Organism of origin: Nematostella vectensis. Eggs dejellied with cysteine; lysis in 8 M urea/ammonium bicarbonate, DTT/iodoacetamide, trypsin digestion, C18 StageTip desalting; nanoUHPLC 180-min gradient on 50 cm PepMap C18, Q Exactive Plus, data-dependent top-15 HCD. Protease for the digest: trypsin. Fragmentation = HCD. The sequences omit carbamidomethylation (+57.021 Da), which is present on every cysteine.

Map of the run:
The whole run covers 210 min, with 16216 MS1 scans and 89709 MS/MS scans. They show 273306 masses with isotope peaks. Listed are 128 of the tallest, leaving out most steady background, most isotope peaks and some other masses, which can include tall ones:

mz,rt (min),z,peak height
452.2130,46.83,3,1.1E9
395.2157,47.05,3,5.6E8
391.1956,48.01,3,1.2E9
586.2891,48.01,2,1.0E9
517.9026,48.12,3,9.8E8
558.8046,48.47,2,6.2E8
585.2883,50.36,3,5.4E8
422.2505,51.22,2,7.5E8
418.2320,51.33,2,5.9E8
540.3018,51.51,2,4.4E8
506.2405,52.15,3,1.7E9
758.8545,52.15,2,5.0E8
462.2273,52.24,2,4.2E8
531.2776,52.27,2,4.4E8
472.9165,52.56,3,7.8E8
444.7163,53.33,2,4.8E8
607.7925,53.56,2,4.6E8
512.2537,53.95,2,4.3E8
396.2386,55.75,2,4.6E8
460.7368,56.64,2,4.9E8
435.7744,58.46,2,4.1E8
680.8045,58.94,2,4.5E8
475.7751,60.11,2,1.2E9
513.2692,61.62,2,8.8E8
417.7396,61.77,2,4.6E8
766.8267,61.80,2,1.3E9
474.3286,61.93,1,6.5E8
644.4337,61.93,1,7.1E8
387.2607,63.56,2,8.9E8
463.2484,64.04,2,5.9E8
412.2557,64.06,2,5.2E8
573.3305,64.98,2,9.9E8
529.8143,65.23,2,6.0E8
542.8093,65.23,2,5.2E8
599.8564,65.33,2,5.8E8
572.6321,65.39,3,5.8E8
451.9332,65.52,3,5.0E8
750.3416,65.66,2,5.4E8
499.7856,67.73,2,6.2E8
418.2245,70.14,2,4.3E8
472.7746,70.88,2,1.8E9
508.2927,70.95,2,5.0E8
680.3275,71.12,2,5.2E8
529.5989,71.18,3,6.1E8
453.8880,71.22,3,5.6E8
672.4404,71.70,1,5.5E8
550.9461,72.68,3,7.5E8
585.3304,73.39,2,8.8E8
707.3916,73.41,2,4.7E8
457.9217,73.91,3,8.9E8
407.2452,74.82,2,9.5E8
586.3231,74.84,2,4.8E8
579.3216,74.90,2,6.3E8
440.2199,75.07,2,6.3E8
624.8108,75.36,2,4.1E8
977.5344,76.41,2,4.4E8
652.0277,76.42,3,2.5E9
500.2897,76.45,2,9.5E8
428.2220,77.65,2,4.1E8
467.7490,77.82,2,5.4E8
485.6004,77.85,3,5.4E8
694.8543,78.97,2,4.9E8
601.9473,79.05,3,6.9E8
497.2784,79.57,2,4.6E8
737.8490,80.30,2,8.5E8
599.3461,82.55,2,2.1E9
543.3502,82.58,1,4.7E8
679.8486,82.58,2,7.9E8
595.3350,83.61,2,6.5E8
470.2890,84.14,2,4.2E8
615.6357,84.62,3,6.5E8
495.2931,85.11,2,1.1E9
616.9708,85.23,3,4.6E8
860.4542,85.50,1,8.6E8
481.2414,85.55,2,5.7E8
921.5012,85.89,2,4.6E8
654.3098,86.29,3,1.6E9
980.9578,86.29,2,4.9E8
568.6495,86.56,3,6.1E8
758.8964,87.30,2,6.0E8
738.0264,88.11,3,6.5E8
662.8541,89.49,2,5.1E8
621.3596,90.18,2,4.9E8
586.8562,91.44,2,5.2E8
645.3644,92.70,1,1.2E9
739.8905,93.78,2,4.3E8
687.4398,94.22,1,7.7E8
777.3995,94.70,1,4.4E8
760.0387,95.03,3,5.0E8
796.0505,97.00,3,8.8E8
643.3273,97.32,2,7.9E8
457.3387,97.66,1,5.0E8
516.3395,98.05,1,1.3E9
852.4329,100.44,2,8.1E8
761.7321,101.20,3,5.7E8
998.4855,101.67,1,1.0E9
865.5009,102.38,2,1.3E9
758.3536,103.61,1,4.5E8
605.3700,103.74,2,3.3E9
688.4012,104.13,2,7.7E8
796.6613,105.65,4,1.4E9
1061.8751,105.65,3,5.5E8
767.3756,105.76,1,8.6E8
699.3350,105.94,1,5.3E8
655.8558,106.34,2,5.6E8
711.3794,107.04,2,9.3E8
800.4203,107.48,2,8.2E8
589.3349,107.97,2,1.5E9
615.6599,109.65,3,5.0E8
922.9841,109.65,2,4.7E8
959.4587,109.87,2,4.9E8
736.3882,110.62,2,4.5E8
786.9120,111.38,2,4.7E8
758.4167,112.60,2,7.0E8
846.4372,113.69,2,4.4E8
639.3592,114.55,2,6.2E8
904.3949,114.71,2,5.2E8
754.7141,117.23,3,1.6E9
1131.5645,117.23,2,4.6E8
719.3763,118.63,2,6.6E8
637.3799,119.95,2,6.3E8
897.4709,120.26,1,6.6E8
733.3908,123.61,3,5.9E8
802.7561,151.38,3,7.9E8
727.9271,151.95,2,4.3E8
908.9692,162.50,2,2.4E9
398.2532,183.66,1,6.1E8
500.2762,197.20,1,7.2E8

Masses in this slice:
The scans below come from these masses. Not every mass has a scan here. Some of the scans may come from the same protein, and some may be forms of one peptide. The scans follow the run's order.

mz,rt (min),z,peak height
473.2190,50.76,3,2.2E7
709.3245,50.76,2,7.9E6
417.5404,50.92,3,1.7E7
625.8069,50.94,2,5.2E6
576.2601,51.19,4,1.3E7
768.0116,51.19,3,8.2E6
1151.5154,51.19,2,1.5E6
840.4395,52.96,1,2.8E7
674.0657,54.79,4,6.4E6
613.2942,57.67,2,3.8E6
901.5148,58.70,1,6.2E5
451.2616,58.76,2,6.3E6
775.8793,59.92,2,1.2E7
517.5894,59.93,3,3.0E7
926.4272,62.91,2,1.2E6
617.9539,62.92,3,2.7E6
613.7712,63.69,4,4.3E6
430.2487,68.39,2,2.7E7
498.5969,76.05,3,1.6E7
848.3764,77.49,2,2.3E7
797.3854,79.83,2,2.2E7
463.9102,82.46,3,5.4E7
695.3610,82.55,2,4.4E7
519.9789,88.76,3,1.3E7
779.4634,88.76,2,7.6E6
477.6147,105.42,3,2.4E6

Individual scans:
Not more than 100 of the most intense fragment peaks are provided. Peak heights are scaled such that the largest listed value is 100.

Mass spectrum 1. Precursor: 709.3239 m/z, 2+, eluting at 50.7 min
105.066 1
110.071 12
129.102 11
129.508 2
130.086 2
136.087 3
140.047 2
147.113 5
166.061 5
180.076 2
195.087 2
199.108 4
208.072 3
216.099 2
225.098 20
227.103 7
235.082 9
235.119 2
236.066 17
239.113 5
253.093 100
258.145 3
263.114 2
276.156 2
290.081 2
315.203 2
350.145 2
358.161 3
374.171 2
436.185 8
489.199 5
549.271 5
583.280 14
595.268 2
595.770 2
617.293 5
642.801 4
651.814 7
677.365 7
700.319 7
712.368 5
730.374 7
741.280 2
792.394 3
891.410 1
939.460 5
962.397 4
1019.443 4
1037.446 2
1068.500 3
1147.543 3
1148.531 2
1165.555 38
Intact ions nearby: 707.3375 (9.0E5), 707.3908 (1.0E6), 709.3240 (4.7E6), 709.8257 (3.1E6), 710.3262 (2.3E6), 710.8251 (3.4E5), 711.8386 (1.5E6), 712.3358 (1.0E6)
Match: DHPEFDKICEK [99%]
Assignments:
m/z 110.071: immonium H
m/z 129.102: y1-H2O
m/z 130.086: y1-NH3
m/z 147.113: y1
m/z 199.108: internal PE-CO
m/z 225.098: a2
m/z 227.103: internal PE
m/z 235.082: b2-H2O
m/z 235.119: internal HP
m/z 253.093: b2
m/z 258.145: y2-H2O
m/z 276.156: y2
m/z 290.081: internal CE
m/z 350.145: b3
m/z 374.171: internal PEF
m/z 436.185: y3
m/z 489.199: internal PEFD
m/z 549.271: y4
m/z 583.280: y9++
m/z 617.293: internal PEFDK
m/z 642.801: y10-H2O++
m/z 651.814: y10++
m/z 677.365: y5
m/z 700.319: parent-H2O++
m/z 730.374: internal PEFDKI
m/z 741.280: b6
m/z 792.394: y6
m/z 939.460: y7
m/z 1068.500: y8
m/z 1147.543: y9-H2O
m/z 1148.531: y9-NH3
m/z 1165.555: y9

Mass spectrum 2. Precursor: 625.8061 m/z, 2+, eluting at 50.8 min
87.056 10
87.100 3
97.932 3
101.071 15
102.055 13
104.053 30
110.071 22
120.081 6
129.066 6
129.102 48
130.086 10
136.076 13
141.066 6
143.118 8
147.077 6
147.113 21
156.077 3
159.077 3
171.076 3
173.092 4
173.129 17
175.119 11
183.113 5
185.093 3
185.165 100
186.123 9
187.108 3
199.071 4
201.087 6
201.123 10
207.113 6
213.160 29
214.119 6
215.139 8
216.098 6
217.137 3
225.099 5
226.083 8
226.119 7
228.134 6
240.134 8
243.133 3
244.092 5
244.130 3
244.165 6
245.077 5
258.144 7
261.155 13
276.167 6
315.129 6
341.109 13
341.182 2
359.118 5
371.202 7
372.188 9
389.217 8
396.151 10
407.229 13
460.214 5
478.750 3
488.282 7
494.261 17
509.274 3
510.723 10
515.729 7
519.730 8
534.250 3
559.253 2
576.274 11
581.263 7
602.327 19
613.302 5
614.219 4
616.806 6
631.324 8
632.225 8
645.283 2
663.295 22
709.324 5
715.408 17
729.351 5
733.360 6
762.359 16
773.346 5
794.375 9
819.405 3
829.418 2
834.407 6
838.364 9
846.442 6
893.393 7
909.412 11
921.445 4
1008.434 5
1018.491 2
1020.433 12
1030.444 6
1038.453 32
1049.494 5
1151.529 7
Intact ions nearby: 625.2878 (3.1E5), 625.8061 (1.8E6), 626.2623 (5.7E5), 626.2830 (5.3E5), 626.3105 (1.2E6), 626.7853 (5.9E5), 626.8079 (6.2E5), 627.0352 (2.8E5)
Match: VIEDYHSPYK [99%]
Assignments:
m/z 102.055: immonium E
m/z 110.071: immonium H
m/z 129.102: y1-H2O
m/z 130.086: y1-NH3
m/z 136.076: immonium Y
m/z 147.113: y1
m/z 185.165: a2
m/z 213.160: b2
m/z 389.217: y3-H2O
m/z 407.229: y3
m/z 494.261: y4
m/z 510.723: y8-H2O++
m/z 519.730: y8++
m/z 576.274: y9++
m/z 616.806: parent-H2O++
m/z 631.324: y5
m/z 909.412: y7
m/z 1020.433: y8-H2O
m/z 1038.453: y8
m/z 1151.529: y9

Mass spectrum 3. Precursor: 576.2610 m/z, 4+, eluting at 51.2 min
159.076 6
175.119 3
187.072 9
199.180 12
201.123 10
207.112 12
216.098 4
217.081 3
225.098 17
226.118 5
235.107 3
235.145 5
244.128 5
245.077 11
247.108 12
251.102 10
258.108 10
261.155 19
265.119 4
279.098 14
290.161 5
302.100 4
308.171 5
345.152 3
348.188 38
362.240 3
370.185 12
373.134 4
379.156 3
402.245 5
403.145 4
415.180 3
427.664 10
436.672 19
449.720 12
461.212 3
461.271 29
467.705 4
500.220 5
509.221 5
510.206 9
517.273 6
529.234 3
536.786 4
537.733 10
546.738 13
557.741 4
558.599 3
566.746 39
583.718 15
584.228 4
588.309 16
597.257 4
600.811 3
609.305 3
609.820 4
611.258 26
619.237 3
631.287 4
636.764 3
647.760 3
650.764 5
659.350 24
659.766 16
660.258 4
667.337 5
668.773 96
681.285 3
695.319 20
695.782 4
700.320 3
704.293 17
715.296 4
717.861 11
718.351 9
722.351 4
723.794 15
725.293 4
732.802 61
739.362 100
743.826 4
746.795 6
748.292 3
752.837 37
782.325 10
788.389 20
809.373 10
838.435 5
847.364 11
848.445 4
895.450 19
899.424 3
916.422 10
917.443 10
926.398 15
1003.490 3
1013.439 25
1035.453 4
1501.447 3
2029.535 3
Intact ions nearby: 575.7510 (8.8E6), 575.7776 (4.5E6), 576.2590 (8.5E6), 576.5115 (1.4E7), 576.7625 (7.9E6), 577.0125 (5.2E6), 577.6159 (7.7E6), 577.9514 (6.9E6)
Match: GIHGEHSESTGEDAGVYDISNK [99%]
Assignments:
m/z 159.076: internal TG
m/z 187.072: internal GE
m/z 201.123: internal IS
m/z 217.081: internal SE
m/z 225.098: internal HS
m/z 244.128: y2-NH3
m/z 245.077: internal ED
m/z 251.102: internal YD-CO
m/z 261.155: y2
m/z 279.098: internal YD
m/z 290.161: b3-H2O
m/z 302.100: internal GED
m/z 308.171: b3
m/z 348.188: y3
m/z 370.185: y6++
m/z 373.134: internal GEDA
m/z 403.145: internal TGED
m/z 415.180: b8-H2O++
m/z 461.271: y4
m/z 467.705: b9++
m/z 509.221: b10-H2O++
m/z 537.733: b11-H2O++
m/z 546.738: b11++
m/z 611.258: b12++
m/z 631.287: b6
m/z 659.766: b13-H2O++
m/z 668.773: b13++
m/z 681.285: b20+++
m/z 700.320: b7-H2O
m/z 704.293: b14++
m/z 723.794: b15-H2O++
m/z 732.802: b15++
m/z 739.362: y6
m/z 782.325: b16++
m/z 838.435: y7
m/z 847.364: b8
m/z 895.450: y8
m/z 1035.453: b10

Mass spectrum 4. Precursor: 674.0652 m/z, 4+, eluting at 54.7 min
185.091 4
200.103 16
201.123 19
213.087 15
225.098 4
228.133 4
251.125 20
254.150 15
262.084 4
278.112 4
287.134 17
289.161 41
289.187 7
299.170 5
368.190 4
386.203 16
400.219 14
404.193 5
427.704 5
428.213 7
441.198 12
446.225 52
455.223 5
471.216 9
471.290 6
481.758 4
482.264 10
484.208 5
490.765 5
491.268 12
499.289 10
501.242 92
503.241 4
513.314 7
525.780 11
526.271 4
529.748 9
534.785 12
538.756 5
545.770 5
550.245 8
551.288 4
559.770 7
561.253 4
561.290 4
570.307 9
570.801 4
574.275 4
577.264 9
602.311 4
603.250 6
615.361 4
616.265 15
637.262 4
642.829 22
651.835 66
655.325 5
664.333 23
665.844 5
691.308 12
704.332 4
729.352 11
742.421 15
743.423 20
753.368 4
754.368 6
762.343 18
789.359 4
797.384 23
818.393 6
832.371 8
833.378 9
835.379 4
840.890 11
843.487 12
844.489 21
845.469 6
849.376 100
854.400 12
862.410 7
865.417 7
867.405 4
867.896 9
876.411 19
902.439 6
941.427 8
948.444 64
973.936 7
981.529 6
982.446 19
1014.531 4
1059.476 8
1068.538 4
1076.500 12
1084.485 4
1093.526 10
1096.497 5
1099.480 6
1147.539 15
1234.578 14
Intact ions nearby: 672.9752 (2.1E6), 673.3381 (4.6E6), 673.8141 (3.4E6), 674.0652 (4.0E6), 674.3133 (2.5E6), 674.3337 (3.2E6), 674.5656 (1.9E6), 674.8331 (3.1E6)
Match: LKDGHTSDMNPDRVNAPDLDPDNR picked at isotope +1 [90%]
Assignments:
m/z 251.125: y4++
m/z 289.161: y2
m/z 404.193: y3
m/z 427.704: b8++
m/z 441.198: internal PDLD
m/z 471.216: y8++
m/z 484.208: y4-NH3
m/z 501.242: y4
m/z 550.245: b10++
m/z 551.288: b5
m/z 616.265: y5
m/z 729.352: y6
m/z 797.384: y14++
m/z 832.371: b15-NH3++
m/z 840.890: b15++
m/z 854.400: b8
m/z 867.405: b16-H2O++
m/z 867.896: b16-NH3++
m/z 876.411: b16++
m/z 941.427: y8
m/z 973.936: b18-NH3++
m/z 982.446: b18++
m/z 1096.497: b20++
m/z 1099.480: b10

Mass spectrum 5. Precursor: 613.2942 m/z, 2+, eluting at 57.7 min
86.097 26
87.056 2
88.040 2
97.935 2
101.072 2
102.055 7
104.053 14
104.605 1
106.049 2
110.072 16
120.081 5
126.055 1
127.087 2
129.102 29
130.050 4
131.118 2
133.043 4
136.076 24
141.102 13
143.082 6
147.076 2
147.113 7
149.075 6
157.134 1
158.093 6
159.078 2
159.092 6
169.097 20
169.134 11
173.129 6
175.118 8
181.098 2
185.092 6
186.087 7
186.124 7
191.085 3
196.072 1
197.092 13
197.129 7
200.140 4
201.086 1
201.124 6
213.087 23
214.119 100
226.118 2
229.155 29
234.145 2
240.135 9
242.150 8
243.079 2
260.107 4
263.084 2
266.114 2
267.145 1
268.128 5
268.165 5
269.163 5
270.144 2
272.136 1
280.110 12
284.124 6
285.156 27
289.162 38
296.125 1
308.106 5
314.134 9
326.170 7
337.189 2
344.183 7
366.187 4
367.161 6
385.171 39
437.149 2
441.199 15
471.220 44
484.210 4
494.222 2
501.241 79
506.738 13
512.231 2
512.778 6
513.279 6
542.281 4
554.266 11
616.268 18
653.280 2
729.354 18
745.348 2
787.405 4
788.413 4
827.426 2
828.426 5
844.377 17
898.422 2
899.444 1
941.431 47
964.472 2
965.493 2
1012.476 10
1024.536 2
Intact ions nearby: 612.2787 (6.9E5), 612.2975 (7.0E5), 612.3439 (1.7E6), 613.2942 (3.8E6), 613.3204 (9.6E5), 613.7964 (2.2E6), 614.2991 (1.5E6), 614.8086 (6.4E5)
Match: VNAPDLDPDNR [99%]
Assignments:
m/z 86.097: immonium L/I
m/z 87.056: immonium N
m/z 88.040: immonium D
m/z 141.102: internal AP-CO
m/z 158.093: y1-NH3
m/z 169.097: internal AP
m/z 175.118: y1
m/z 185.092: internal PD-CO
m/z 186.087: internal NA
m/z 186.124: a2
m/z 197.092: b2-NH3
m/z 213.087: internal PD
m/z 214.119: b2
m/z 267.145: b3-H2O
m/z 268.128: b3-NH3
m/z 272.136: y2-NH3
m/z 284.124: internal APD
m/z 285.156: b3
m/z 289.162: y2
m/z 326.170: internal PDL
m/z 441.199: internal PDLD
m/z 471.220: y8++
m/z 484.210: y4-NH3
m/z 501.241: y4
m/z 506.738: y9++
m/z 616.268: y5
m/z 653.280: internal PDLDPD
m/z 729.354: y6
m/z 844.377: y7
m/z 941.431: y8
m/z 1012.476: y9

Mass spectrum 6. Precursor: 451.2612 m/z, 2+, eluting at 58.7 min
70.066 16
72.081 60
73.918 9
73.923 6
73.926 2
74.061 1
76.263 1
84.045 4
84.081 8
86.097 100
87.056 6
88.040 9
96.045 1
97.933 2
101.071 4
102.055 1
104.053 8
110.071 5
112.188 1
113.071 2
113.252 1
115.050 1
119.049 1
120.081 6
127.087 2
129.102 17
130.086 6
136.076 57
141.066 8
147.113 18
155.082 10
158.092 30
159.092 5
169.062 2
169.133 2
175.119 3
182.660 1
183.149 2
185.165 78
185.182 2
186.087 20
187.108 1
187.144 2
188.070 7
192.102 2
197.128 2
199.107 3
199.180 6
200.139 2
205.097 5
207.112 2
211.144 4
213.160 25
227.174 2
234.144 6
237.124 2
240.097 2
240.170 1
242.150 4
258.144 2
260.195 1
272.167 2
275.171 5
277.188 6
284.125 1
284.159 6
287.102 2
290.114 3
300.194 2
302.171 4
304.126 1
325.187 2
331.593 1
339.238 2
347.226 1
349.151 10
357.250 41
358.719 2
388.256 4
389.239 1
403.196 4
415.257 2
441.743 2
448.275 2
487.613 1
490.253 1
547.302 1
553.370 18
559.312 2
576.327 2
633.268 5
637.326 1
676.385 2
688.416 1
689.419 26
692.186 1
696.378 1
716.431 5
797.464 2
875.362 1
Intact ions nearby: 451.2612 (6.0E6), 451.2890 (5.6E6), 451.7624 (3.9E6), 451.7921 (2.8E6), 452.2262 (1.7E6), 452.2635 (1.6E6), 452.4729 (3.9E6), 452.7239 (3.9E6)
Match: NAYPVPLK [98%]
Assignments:
m/z 70.066: immonium P
m/z 72.081: immonium V
m/z 84.081: immonium K-NH3
m/z 86.097: immonium L/I
m/z 87.056: a1
m/z 129.102: y1-H2O
m/z 130.086: y1-NH3
m/z 136.076: immonium Y
m/z 147.113: y1
m/z 158.092: a2
m/z 169.062: b2-NH3
m/z 169.133: internal PV-CO
m/z 183.149: internal PL-CO
m/z 186.087: b2
m/z 197.128: internal PV
m/z 211.144: internal PL
m/z 260.195: y2
m/z 277.188: y5++
m/z 339.238: y3-H2O
m/z 349.151: b3
m/z 357.250: y3
m/z 358.719: y6++
m/z 553.370: y5
m/z 716.431: y6

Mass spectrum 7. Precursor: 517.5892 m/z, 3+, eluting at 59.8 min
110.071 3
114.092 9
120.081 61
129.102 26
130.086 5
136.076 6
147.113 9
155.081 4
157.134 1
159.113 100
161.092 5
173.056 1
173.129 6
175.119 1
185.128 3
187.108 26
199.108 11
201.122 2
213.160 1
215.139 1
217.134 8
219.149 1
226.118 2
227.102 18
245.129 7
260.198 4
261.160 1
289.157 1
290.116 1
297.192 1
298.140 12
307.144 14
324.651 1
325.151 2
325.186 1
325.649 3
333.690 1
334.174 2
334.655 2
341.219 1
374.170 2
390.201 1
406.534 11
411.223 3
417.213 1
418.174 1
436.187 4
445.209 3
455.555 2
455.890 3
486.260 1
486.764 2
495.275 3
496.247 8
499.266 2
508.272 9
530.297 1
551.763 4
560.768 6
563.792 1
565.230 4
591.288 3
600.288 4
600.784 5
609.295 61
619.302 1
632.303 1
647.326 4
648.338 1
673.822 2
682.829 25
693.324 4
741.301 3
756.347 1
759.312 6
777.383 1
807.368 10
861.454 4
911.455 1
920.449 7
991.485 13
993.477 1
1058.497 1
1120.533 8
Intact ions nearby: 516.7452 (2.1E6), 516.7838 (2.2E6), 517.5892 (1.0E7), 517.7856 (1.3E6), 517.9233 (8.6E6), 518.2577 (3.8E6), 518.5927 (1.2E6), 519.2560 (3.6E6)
Match: SVFPEALNKEECK [99%]
Assignments:
m/z 120.081: immonium F
m/z 129.102: y1-H2O
m/z 130.086: y1-NH3
m/z 147.113: y1
m/z 157.134: internal AL-CO
m/z 159.113: a2
m/z 185.128: internal AL
m/z 187.108: b2
m/z 199.108: internal PE-CO
m/z 217.134: internal FP-CO
m/z 227.102: internal PE
m/z 245.129: internal FP
m/z 290.116: y2-NH3
m/z 298.140: internal PEA
m/z 307.144: y2
m/z 334.174: b3
m/z 374.170: internal FPE
m/z 406.534: y10+++
m/z 411.223: internal PEAL
m/z 418.174: y3-H2O
m/z 436.187: y3
m/z 445.209: internal FPEA
m/z 455.555: y11+++
m/z 496.247: y8++
m/z 551.763: y9-H2O++
m/z 560.768: y9++
m/z 565.230: y4
m/z 600.288: y10-H2O++
m/z 600.784: y10-NH3++
m/z 609.295: y10++
m/z 673.822: y11-H2O++
m/z 682.829: y11++
m/z 693.324: y5
m/z 807.368: y6
m/z 920.449: y7
m/z 991.485: y8
m/z 1120.533: y9

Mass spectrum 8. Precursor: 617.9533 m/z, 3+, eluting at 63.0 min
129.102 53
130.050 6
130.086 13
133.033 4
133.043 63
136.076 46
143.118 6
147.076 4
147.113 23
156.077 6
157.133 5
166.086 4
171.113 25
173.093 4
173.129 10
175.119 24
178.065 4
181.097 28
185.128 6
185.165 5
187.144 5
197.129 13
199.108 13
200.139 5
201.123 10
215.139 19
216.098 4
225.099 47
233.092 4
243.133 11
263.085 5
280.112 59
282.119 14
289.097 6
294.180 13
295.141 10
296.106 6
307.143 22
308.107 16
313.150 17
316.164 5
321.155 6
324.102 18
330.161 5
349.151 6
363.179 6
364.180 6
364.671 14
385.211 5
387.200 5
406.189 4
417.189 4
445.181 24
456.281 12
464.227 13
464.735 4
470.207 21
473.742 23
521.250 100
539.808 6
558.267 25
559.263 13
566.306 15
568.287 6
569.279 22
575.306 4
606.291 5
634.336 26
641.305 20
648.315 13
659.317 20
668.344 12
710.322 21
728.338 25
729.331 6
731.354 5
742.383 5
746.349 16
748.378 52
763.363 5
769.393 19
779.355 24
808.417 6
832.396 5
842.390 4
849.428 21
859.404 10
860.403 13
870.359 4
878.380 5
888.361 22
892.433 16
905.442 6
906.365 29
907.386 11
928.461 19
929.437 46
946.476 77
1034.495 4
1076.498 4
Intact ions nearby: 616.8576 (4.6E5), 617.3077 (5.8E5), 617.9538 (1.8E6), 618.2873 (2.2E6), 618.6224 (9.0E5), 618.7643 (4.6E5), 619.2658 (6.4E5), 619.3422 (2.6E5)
Match: SHGYLTSCPTNLGTGMR [99%]
Assignments:
m/z 133.043: immonium C(cam)
m/z 136.076: immonium Y
m/z 143.118: internal LG-CO
m/z 171.113: internal LG
m/z 175.119: y1
m/z 181.097: internal PT-H2O
m/z 187.144: internal LT-CO
m/z 197.129: internal LT-H2O
m/z 199.108: internal PT
m/z 215.139: internal LT
m/z 216.098: internal TN
m/z 225.099: b2
m/z 282.119: b3
m/z 295.141: internal PTN-H2O
m/z 313.150: internal PTN
m/z 321.155: b6-H2O++
m/z 330.161: b6++
m/z 363.179: y3
m/z 364.671: b7-H2O++
m/z 417.189: a4
m/z 445.181: b4
m/z 464.227: y4
m/z 464.735: y9-H2O++
m/z 473.742: y9++
m/z 521.250: y5
m/z 558.267: b5
m/z 634.336: y6
m/z 641.305: b6-H2O
m/z 659.317: b6
m/z 728.338: b7-H2O
m/z 731.354: y7-NH3
m/z 746.349: b7
m/z 748.378: y7
m/z 832.396: y8-NH3
m/z 849.428: y8
m/z 888.361: b8-H2O
m/z 928.461: y9-H2O
m/z 946.476: y9
Looks chimeric with: CFCTVVYCK (2+), giving y1 147.113, y2 307.143, b2 308.107, y3 470.207, y4 569.279, y5 668.344, y6 769.393

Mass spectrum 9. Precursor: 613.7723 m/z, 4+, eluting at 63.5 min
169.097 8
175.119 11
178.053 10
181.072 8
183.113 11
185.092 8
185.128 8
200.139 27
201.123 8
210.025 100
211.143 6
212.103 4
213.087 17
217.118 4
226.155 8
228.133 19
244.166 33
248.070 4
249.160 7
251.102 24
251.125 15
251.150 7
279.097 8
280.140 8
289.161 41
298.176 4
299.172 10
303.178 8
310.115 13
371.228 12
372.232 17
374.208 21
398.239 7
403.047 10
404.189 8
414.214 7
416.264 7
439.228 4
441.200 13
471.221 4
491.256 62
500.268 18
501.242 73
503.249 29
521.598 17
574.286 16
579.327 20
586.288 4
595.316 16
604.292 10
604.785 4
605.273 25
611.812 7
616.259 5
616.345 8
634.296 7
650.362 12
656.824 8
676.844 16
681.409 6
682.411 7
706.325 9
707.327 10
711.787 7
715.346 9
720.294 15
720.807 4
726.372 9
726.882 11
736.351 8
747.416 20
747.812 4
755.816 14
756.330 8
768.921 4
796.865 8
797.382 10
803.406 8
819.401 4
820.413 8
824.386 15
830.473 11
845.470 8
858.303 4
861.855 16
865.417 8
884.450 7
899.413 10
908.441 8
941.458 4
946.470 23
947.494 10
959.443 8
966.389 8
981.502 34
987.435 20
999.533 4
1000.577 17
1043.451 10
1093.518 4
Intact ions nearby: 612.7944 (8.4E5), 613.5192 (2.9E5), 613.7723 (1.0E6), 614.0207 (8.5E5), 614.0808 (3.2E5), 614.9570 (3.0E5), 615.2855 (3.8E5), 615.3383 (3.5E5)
Match: DGHTSDMNPDRVNAPDLDPDNR picked at isotope +1 [90%]
Assignments:
m/z 175.119: y1
m/z 251.125: y4++
m/z 289.161: y2
m/z 310.115: b3
m/z 404.189: y3
m/z 471.221: y8++
m/z 501.242: y4
m/z 604.292: y11-H2O++
m/z 604.785: y11-NH3++
m/z 616.259: y5
m/z 711.787: b13-NH3++
m/z 720.294: b13++
m/z 755.816: b14++
m/z 797.382: y14++
m/z 858.303: b8
m/z 861.855: b16++

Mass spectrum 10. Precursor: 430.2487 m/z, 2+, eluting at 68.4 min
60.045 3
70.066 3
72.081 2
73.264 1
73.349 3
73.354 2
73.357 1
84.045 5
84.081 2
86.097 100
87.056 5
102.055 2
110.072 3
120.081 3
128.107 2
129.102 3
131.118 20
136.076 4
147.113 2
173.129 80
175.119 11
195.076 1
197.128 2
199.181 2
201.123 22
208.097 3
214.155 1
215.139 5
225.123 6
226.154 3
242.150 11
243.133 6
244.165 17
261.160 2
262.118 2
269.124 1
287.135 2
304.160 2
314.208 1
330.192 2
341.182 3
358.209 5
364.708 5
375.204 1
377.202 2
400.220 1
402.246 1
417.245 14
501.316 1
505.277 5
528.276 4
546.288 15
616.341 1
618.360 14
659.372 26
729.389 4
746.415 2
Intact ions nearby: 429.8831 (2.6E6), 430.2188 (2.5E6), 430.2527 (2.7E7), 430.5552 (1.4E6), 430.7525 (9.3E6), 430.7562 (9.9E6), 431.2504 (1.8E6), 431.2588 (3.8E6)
Match: SLLEIER [95%]
Assignments:
m/z 60.045: a1
m/z 84.045: immonium E-H2O
m/z 86.097: immonium L/I
m/z 102.055: immonium E
m/z 173.129: a2
m/z 175.119: y1
m/z 201.123: b2
m/z 215.139: internal LE-CO
m/z 225.123: internal LE-H2O
m/z 243.133: internal LE
m/z 287.135: y2-NH3
m/z 304.160: y2
m/z 314.208: b3
m/z 330.192: y5++
m/z 400.220: y3-NH3
m/z 417.245: y3
m/z 528.276: y4-H2O
m/z 546.288: y4
m/z 659.372: y5

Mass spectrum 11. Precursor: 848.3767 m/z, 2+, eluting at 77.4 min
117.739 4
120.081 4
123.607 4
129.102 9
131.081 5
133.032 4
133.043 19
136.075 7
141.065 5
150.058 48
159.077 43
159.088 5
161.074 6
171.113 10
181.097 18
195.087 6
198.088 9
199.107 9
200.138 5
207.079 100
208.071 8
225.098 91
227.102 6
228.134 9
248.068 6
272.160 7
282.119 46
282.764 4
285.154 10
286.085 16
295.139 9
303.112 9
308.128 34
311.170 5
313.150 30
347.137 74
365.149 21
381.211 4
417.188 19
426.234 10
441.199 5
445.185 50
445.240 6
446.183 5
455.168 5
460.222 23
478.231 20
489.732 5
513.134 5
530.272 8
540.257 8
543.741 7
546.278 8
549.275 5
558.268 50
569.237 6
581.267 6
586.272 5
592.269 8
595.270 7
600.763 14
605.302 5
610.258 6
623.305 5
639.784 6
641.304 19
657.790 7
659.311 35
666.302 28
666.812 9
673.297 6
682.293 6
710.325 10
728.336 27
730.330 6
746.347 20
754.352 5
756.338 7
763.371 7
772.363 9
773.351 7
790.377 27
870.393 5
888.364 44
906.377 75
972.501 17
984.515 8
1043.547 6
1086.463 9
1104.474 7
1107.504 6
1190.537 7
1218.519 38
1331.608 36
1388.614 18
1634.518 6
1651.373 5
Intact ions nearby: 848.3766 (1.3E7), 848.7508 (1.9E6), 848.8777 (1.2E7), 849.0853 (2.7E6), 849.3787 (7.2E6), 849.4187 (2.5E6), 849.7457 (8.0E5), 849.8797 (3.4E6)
Relative to scan 8, this peptide measures about 156.10 Da lighter. Recurring here: that scan's b2, b3, b4, b5, b6 and b7. Moved by the same mass: scan 8's y3 to 207.079 (y2 here), y4 to 308.128 (y3 here), y5 to 365.149 (y4 here), y6 to 478.231 (y5 here), y7 to 592.269 (y6 here).
Match: SHGYLTSCPTNLGTGM [99%]
Assignments:
m/z 131.081: internal GT-CO
m/z 133.043: immonium C(cam)
m/z 136.075: immonium Y
m/z 141.065: internal GT-H2O
m/z 150.058: y1
m/z 159.077: internal GT
m/z 171.113: internal LG
m/z 181.097: internal PT-H2O
m/z 195.087: internal HG
m/z 199.107: internal PT
m/z 200.138: internal NL-CO
m/z 207.079: y2
m/z 225.098: b2
m/z 228.134: internal NL
m/z 248.068: internal SC
m/z 272.160: internal LGT
m/z 282.119: b3
m/z 285.154: internal NLG
m/z 295.139: internal PTN-H2O
m/z 308.128: y3
m/z 313.150: internal PTN
m/z 347.137: y4-H2O
m/z 365.149: y4
m/z 417.188: a4
m/z 426.234: internal PTNL
m/z 445.185: b4
m/z 460.222: y5-H2O
m/z 478.231: y5
m/z 530.272: a5
m/z 540.257: b5-H2O
m/z 543.741: b10-H2O++
m/z 558.268: b5
m/z 592.269: y6
m/z 600.763: b11-H2O++
m/z 641.304: b6-H2O
m/z 657.790: b12-NH3++
m/z 659.311: b6
m/z 666.302: b12++
m/z 728.336: b7-H2O
m/z 746.347: b7
m/z 772.363: y8-H2O
m/z 773.351: y8-NH3
m/z 790.377: y8
m/z 888.364: b8-H2O
m/z 906.377: b8
m/z 1086.463: b10-H2O
m/z 1104.474: b10
m/z 1218.519: b11
m/z 1331.608: b12
m/z 1388.614: b13

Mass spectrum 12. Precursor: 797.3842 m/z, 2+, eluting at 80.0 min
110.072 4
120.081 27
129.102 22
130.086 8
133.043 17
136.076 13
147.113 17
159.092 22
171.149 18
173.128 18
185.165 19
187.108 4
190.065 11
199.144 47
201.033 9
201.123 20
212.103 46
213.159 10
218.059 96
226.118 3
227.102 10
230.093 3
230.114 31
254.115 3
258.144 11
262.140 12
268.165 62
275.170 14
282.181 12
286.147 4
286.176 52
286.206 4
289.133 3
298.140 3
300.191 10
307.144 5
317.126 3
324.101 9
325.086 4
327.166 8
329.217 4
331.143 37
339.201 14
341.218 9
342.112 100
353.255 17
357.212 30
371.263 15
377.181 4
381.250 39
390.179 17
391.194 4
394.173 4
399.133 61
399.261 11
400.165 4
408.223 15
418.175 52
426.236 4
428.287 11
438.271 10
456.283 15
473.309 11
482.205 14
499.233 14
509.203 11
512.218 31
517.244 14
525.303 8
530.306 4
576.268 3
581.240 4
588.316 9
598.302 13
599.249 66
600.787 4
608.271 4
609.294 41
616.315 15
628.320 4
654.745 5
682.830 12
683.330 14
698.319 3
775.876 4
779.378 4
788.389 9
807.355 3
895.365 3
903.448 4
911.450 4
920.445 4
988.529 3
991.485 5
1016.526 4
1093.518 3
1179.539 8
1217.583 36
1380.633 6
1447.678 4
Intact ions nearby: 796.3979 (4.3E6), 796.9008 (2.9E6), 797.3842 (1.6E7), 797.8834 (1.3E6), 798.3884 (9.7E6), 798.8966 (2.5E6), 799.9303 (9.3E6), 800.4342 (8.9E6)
Relative to scan 7, the neutral mass is about 43.01 Da heavier. The peaks in common include scan 7's y1, y2, y7, y8, y10++ and y11++. Moved by the same mass: scan 7's b2 to 230.114, b3 to 377.181.
Match: (+43.01)-SVFPEALNKEECK [70%]
Assignments:
m/z 120.081: immonium F
m/z 129.102: y1-H2O
m/z 130.086: y1-NH3
m/z 133.043: immonium C(cam)
m/z 147.113: y1
m/z 212.103: b2-H2O
m/z 230.114: b2
m/z 289.133: y2-H2O
m/z 307.144: y2
m/z 377.181: b3
m/z 418.175: y3-H2O
m/z 600.787: y10-NH3++
m/z 609.294: y10++
m/z 682.830: y11++
m/z 683.330: y11++ M+1
m/z 920.445: y7
m/z 991.485: y8
m/z 1217.583: y10

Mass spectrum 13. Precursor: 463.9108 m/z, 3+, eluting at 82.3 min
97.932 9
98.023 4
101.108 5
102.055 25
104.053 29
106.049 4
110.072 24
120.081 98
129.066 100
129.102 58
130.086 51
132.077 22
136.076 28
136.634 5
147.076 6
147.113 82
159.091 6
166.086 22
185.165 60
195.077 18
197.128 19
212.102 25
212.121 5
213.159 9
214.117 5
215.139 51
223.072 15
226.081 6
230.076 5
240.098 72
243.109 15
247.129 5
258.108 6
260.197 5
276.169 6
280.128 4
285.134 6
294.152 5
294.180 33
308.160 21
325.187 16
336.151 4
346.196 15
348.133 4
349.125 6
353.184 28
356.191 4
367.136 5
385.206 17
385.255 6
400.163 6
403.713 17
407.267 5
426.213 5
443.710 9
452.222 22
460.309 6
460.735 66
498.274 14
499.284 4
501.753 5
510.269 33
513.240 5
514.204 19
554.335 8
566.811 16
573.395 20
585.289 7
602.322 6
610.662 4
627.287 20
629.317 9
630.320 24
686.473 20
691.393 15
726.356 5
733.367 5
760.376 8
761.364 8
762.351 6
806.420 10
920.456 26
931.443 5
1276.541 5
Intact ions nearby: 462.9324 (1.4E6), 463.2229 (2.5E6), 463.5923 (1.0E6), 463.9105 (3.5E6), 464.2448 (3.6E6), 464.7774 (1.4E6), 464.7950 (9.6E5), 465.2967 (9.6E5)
Match: EQLVNDHFLFK [99%]
Assignments:
m/z 101.108: immonium K
m/z 102.055: a1
m/z 110.072: immonium H
m/z 120.081: immonium F
m/z 129.102: y1-H2O
m/z 130.086: y1-NH3
m/z 147.113: y1
m/z 185.165: internal LV-CO
m/z 213.159: internal LV
m/z 214.117: internal VN
m/z 230.076: internal ND
m/z 240.098: b2-H2O
m/z 258.108: b2
m/z 276.169: y2-H2O
m/z 285.134: internal HF
m/z 294.180: y2
m/z 346.196: y5++
m/z 353.184: b3-H2O
m/z 367.136: internal NDH
m/z 400.163: internal DHF
m/z 403.713: y6++
m/z 407.267: y3
m/z 452.222: y7-NH3++
m/z 460.735: y7++
m/z 501.753: y8-NH3++
m/z 510.269: y8++
m/z 514.204: internal NDHF
m/z 554.335: y4
m/z 566.811: y9++
m/z 691.393: y5
m/z 806.420: y6
m/z 920.456: y7

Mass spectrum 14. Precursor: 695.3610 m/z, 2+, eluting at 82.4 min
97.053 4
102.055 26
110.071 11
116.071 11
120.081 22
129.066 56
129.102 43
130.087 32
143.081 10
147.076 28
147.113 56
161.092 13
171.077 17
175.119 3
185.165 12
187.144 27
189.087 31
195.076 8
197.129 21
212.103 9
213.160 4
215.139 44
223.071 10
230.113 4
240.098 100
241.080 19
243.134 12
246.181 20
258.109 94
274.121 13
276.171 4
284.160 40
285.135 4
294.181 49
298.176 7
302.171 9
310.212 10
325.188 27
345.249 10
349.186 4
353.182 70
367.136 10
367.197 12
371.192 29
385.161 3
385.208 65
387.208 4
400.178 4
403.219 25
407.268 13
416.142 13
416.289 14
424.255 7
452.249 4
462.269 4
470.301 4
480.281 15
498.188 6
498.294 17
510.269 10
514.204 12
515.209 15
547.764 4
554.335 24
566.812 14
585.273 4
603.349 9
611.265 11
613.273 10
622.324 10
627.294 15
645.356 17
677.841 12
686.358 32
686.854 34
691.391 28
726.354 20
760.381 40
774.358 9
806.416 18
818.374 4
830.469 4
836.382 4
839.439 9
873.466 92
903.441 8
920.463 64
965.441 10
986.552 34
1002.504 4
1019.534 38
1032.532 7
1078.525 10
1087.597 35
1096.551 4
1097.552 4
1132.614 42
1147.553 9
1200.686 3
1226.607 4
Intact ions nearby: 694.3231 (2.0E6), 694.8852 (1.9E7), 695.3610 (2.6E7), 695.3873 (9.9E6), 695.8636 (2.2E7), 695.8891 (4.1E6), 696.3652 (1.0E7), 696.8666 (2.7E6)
The same neutral mass as scan 13, in a different charge state and at about the same time. The peaks in common include scan 13's y2, y3, y4, y5, y6, y7, y8++ and y9++.
Match: EQLVNDHFLFK [99%]
Assignments:
m/z 102.055: a1
m/z 110.071: immonium H
m/z 120.081: immonium F
m/z 129.102: y1-H2O
m/z 130.087: y1-NH3
m/z 147.113: y1
m/z 185.165: internal LV-CO
m/z 213.160: internal LV
m/z 230.113: a2
m/z 240.098: b2-H2O
m/z 241.080: b2-NH3
m/z 258.109: b2
m/z 276.171: y2-H2O
m/z 285.135: internal HF
m/z 294.181: y2
m/z 353.182: b3-H2O
m/z 367.136: internal NDH
m/z 371.192: b3
m/z 407.268: y3
m/z 452.249: b4-H2O
m/z 510.269: y8++
m/z 514.204: internal NDHF
m/z 554.335: y4
m/z 566.812: y9++
m/z 622.324: y10-NH3++
m/z 686.358: parent-H2O++
m/z 686.854: parent-NH3++
m/z 691.391: y5
m/z 806.416: y6
m/z 818.374: b7-H2O
m/z 836.382: b7
m/z 903.441: y7-NH3
m/z 920.463: y7
m/z 965.441: b8-H2O
m/z 1002.504: y8-NH3
m/z 1019.534: y8
m/z 1078.525: b9-H2O
m/z 1096.551: b9
m/z 1097.552: b9 M+1
m/z 1132.614: y9

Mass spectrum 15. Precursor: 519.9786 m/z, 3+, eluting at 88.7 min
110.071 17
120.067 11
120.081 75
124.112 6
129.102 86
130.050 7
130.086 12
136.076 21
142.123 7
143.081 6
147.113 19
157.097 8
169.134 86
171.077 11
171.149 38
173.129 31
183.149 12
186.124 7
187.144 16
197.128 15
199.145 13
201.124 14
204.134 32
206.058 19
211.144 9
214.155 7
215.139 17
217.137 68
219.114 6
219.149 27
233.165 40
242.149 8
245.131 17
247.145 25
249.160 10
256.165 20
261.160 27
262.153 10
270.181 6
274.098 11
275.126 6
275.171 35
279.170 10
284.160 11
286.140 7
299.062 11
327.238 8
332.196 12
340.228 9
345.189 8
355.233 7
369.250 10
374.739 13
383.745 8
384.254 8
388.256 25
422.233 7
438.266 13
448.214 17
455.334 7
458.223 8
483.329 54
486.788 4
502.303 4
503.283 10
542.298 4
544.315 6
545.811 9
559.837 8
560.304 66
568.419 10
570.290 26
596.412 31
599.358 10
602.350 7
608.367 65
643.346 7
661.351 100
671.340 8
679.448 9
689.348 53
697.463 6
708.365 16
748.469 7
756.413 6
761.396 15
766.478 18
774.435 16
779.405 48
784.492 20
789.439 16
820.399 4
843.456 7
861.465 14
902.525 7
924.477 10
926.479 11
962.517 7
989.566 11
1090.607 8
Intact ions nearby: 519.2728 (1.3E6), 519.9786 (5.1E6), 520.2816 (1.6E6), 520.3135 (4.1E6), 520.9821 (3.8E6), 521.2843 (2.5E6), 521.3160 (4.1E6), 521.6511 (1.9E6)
Match: KVVGVLTSLTGDLAGK [99%]
Assignments:
m/z 129.102: y1-H2O
m/z 130.086: y1-NH3
m/z 147.113: y1
m/z 186.124: y2-H2O
m/z 204.134: y2
m/z 211.144: b2-NH3
m/z 233.165: b5-H2O++
m/z 242.149: internal LAG
m/z 256.165: internal VVG
m/z 270.181: internal GVL
m/z 275.171: y3
m/z 286.140: internal GDL
m/z 327.238: b3
m/z 340.228: b7-H2O++
m/z 355.233: internal VVGV
m/z 369.250: internal VGVL
m/z 383.745: b8-H2O++
m/z 388.256: y4
m/z 422.233: y9-H2O++
m/z 455.334: a5
m/z 483.329: b5
m/z 503.283: y5
m/z 542.298: y6-H2O
m/z 560.304: y6
m/z 568.419: a6
m/z 596.412: b6
m/z 643.346: y7-H2O
m/z 661.351: y7
m/z 679.448: b7-H2O
m/z 697.463: b7
m/z 766.478: b8-H2O
m/z 774.435: y8
m/z 784.492: b8
m/z 843.456: y9-H2O
m/z 861.465: y9
m/z 962.517: y10

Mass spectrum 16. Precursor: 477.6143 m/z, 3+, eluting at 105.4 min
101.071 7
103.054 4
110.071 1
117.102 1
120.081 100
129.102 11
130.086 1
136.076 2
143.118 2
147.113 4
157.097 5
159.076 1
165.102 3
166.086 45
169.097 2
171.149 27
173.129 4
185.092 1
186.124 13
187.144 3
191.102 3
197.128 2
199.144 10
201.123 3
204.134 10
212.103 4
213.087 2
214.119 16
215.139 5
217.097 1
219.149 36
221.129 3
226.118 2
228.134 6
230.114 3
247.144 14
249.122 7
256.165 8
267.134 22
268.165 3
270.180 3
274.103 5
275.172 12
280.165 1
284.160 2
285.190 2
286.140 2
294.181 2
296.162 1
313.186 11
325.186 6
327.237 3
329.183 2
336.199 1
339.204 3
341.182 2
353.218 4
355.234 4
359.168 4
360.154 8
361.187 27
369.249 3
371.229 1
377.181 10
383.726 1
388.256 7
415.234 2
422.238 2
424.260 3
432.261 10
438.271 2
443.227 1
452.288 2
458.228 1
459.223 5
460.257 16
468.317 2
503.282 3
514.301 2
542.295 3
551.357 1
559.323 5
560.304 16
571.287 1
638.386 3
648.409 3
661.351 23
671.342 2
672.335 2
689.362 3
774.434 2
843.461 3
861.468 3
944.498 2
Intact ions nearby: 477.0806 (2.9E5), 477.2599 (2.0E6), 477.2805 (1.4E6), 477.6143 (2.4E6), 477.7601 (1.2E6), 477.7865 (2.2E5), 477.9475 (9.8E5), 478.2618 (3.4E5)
Match: VVGVLTSLTGDLAGK picked at isotope +1 [99%]
Assignments:
m/z 129.102: y1-H2O
m/z 130.086: y1-NH3
m/z 147.113: y1
m/z 171.149: a2
m/z 186.124: y2-H2O
m/z 199.144: b2
m/z 204.134: y2
m/z 256.165: b3
m/z 270.180: internal GVL
m/z 274.103: internal TGD
m/z 275.172: y3
m/z 286.140: internal GDL
m/z 327.237: a4
m/z 355.234: b4
m/z 369.249: internal VGVL
m/z 371.229: y4-NH3
m/z 388.256: y4
m/z 468.317: b5
m/z 503.282: y5
m/z 542.295: y6-H2O
m/z 551.357: b6-H2O
m/z 560.304: y6
m/z 638.386: b7-H2O
m/z 661.351: y7
m/z 774.434: y8
m/z 843.461: y9-H2O
m/z 861.468: y9
m/z 944.498: y10-H2O

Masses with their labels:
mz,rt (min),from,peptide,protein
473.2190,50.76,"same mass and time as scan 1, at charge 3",DHPEFDKICEK,Two-domain arginine kinase (I0FXI7)
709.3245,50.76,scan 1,DHPEFDKICEK,Two-domain arginine kinase (I0FXI7)
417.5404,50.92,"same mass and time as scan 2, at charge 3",VIEDYHSPYK,Two-domain arginine kinase (I0FXI7)
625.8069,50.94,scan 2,VIEDYHSPYK,Two-domain arginine kinase (I0FXI7)
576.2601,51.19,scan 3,GIHGEHSESTGEDAGVYDISNK,Two-domain arginine kinase (I0FXI7)
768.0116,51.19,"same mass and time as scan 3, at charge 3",GIHGEHSESTGEDAGVYDISNK,Two-domain arginine kinase (I0FXI7)
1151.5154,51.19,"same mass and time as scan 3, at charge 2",GIHGEHSESTGEDAGVYDISNK,Two-domain arginine kinase (I0FXI7)
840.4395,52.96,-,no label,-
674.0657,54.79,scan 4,LKDGHTSDMNPDRVNAPDLDPDNR picked at isotope +1,Two-domain arginine kinase (I0FXI7)
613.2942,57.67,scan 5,VNAPDLDPDNR,Two-domain arginine kinase (I0FXI7)
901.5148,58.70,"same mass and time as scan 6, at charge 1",NAYPVPLK,Two-domain arginine kinase (I0FXI7)
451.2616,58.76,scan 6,NAYPVPLK,Two-domain arginine kinase (I0FXI7)
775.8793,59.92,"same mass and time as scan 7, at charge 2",SVFPEALNKEECK,Two-domain arginine kinase (I0FXI7)
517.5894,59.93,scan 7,SVFPEALNKEECK,Two-domain arginine kinase (I0FXI7)
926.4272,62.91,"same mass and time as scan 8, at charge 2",SHGYLTSCPTNLGTGMR,Two-domain arginine kinase (I0FXI7)
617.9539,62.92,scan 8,SHGYLTSCPTNLGTGMR,Two-domain arginine kinase (I0FXI7)
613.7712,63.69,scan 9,DGHTSDMNPDRVNAPDLDPDNR picked at isotope +1,Two-domain arginine kinase (I0FXI7)
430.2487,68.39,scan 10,SLLEIER,Two-domain arginine kinase (I0FXI7)
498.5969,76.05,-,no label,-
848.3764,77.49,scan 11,SHGYLTSCPTNLGTGM,Two-domain arginine kinase (I0FXI7)
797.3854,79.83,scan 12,(+43.01)-SVFPEALNKEECK (uncertain),"Two-domain arginine kinase (I0FXI7), if the peptide is right"
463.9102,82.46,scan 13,EQLVNDHFLFK,Two-domain arginine kinase (I0FXI7)
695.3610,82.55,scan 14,EQLVNDHFLFK,Two-domain arginine kinase (I0FXI7)
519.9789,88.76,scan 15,KVVGVLTSLTGDLAGK,Two-domain arginine kinase (I0FXI7)
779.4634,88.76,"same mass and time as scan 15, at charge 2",KVVGVLTSLTGDLAGK,Two-domain arginine kinase (I0FXI7)
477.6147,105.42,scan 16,VVGVLTSLTGDLAGK picked at isotope +1,Two-domain arginine kinase (I0FXI7)

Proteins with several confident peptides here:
- Scans 1, 2, 3, 4, 5, 6, 7, 8, 9, 10, 11, 13, 14, 15 and 16: 14 peptides of Two-domain arginine kinase (I0FXI7). These scans cover residues 14-21, 89-122, 155-170, 183-193, 268-284, 296-306, 313-334, 354-360 and 368-380 of its 714 residues. Scan 12 may belong here too.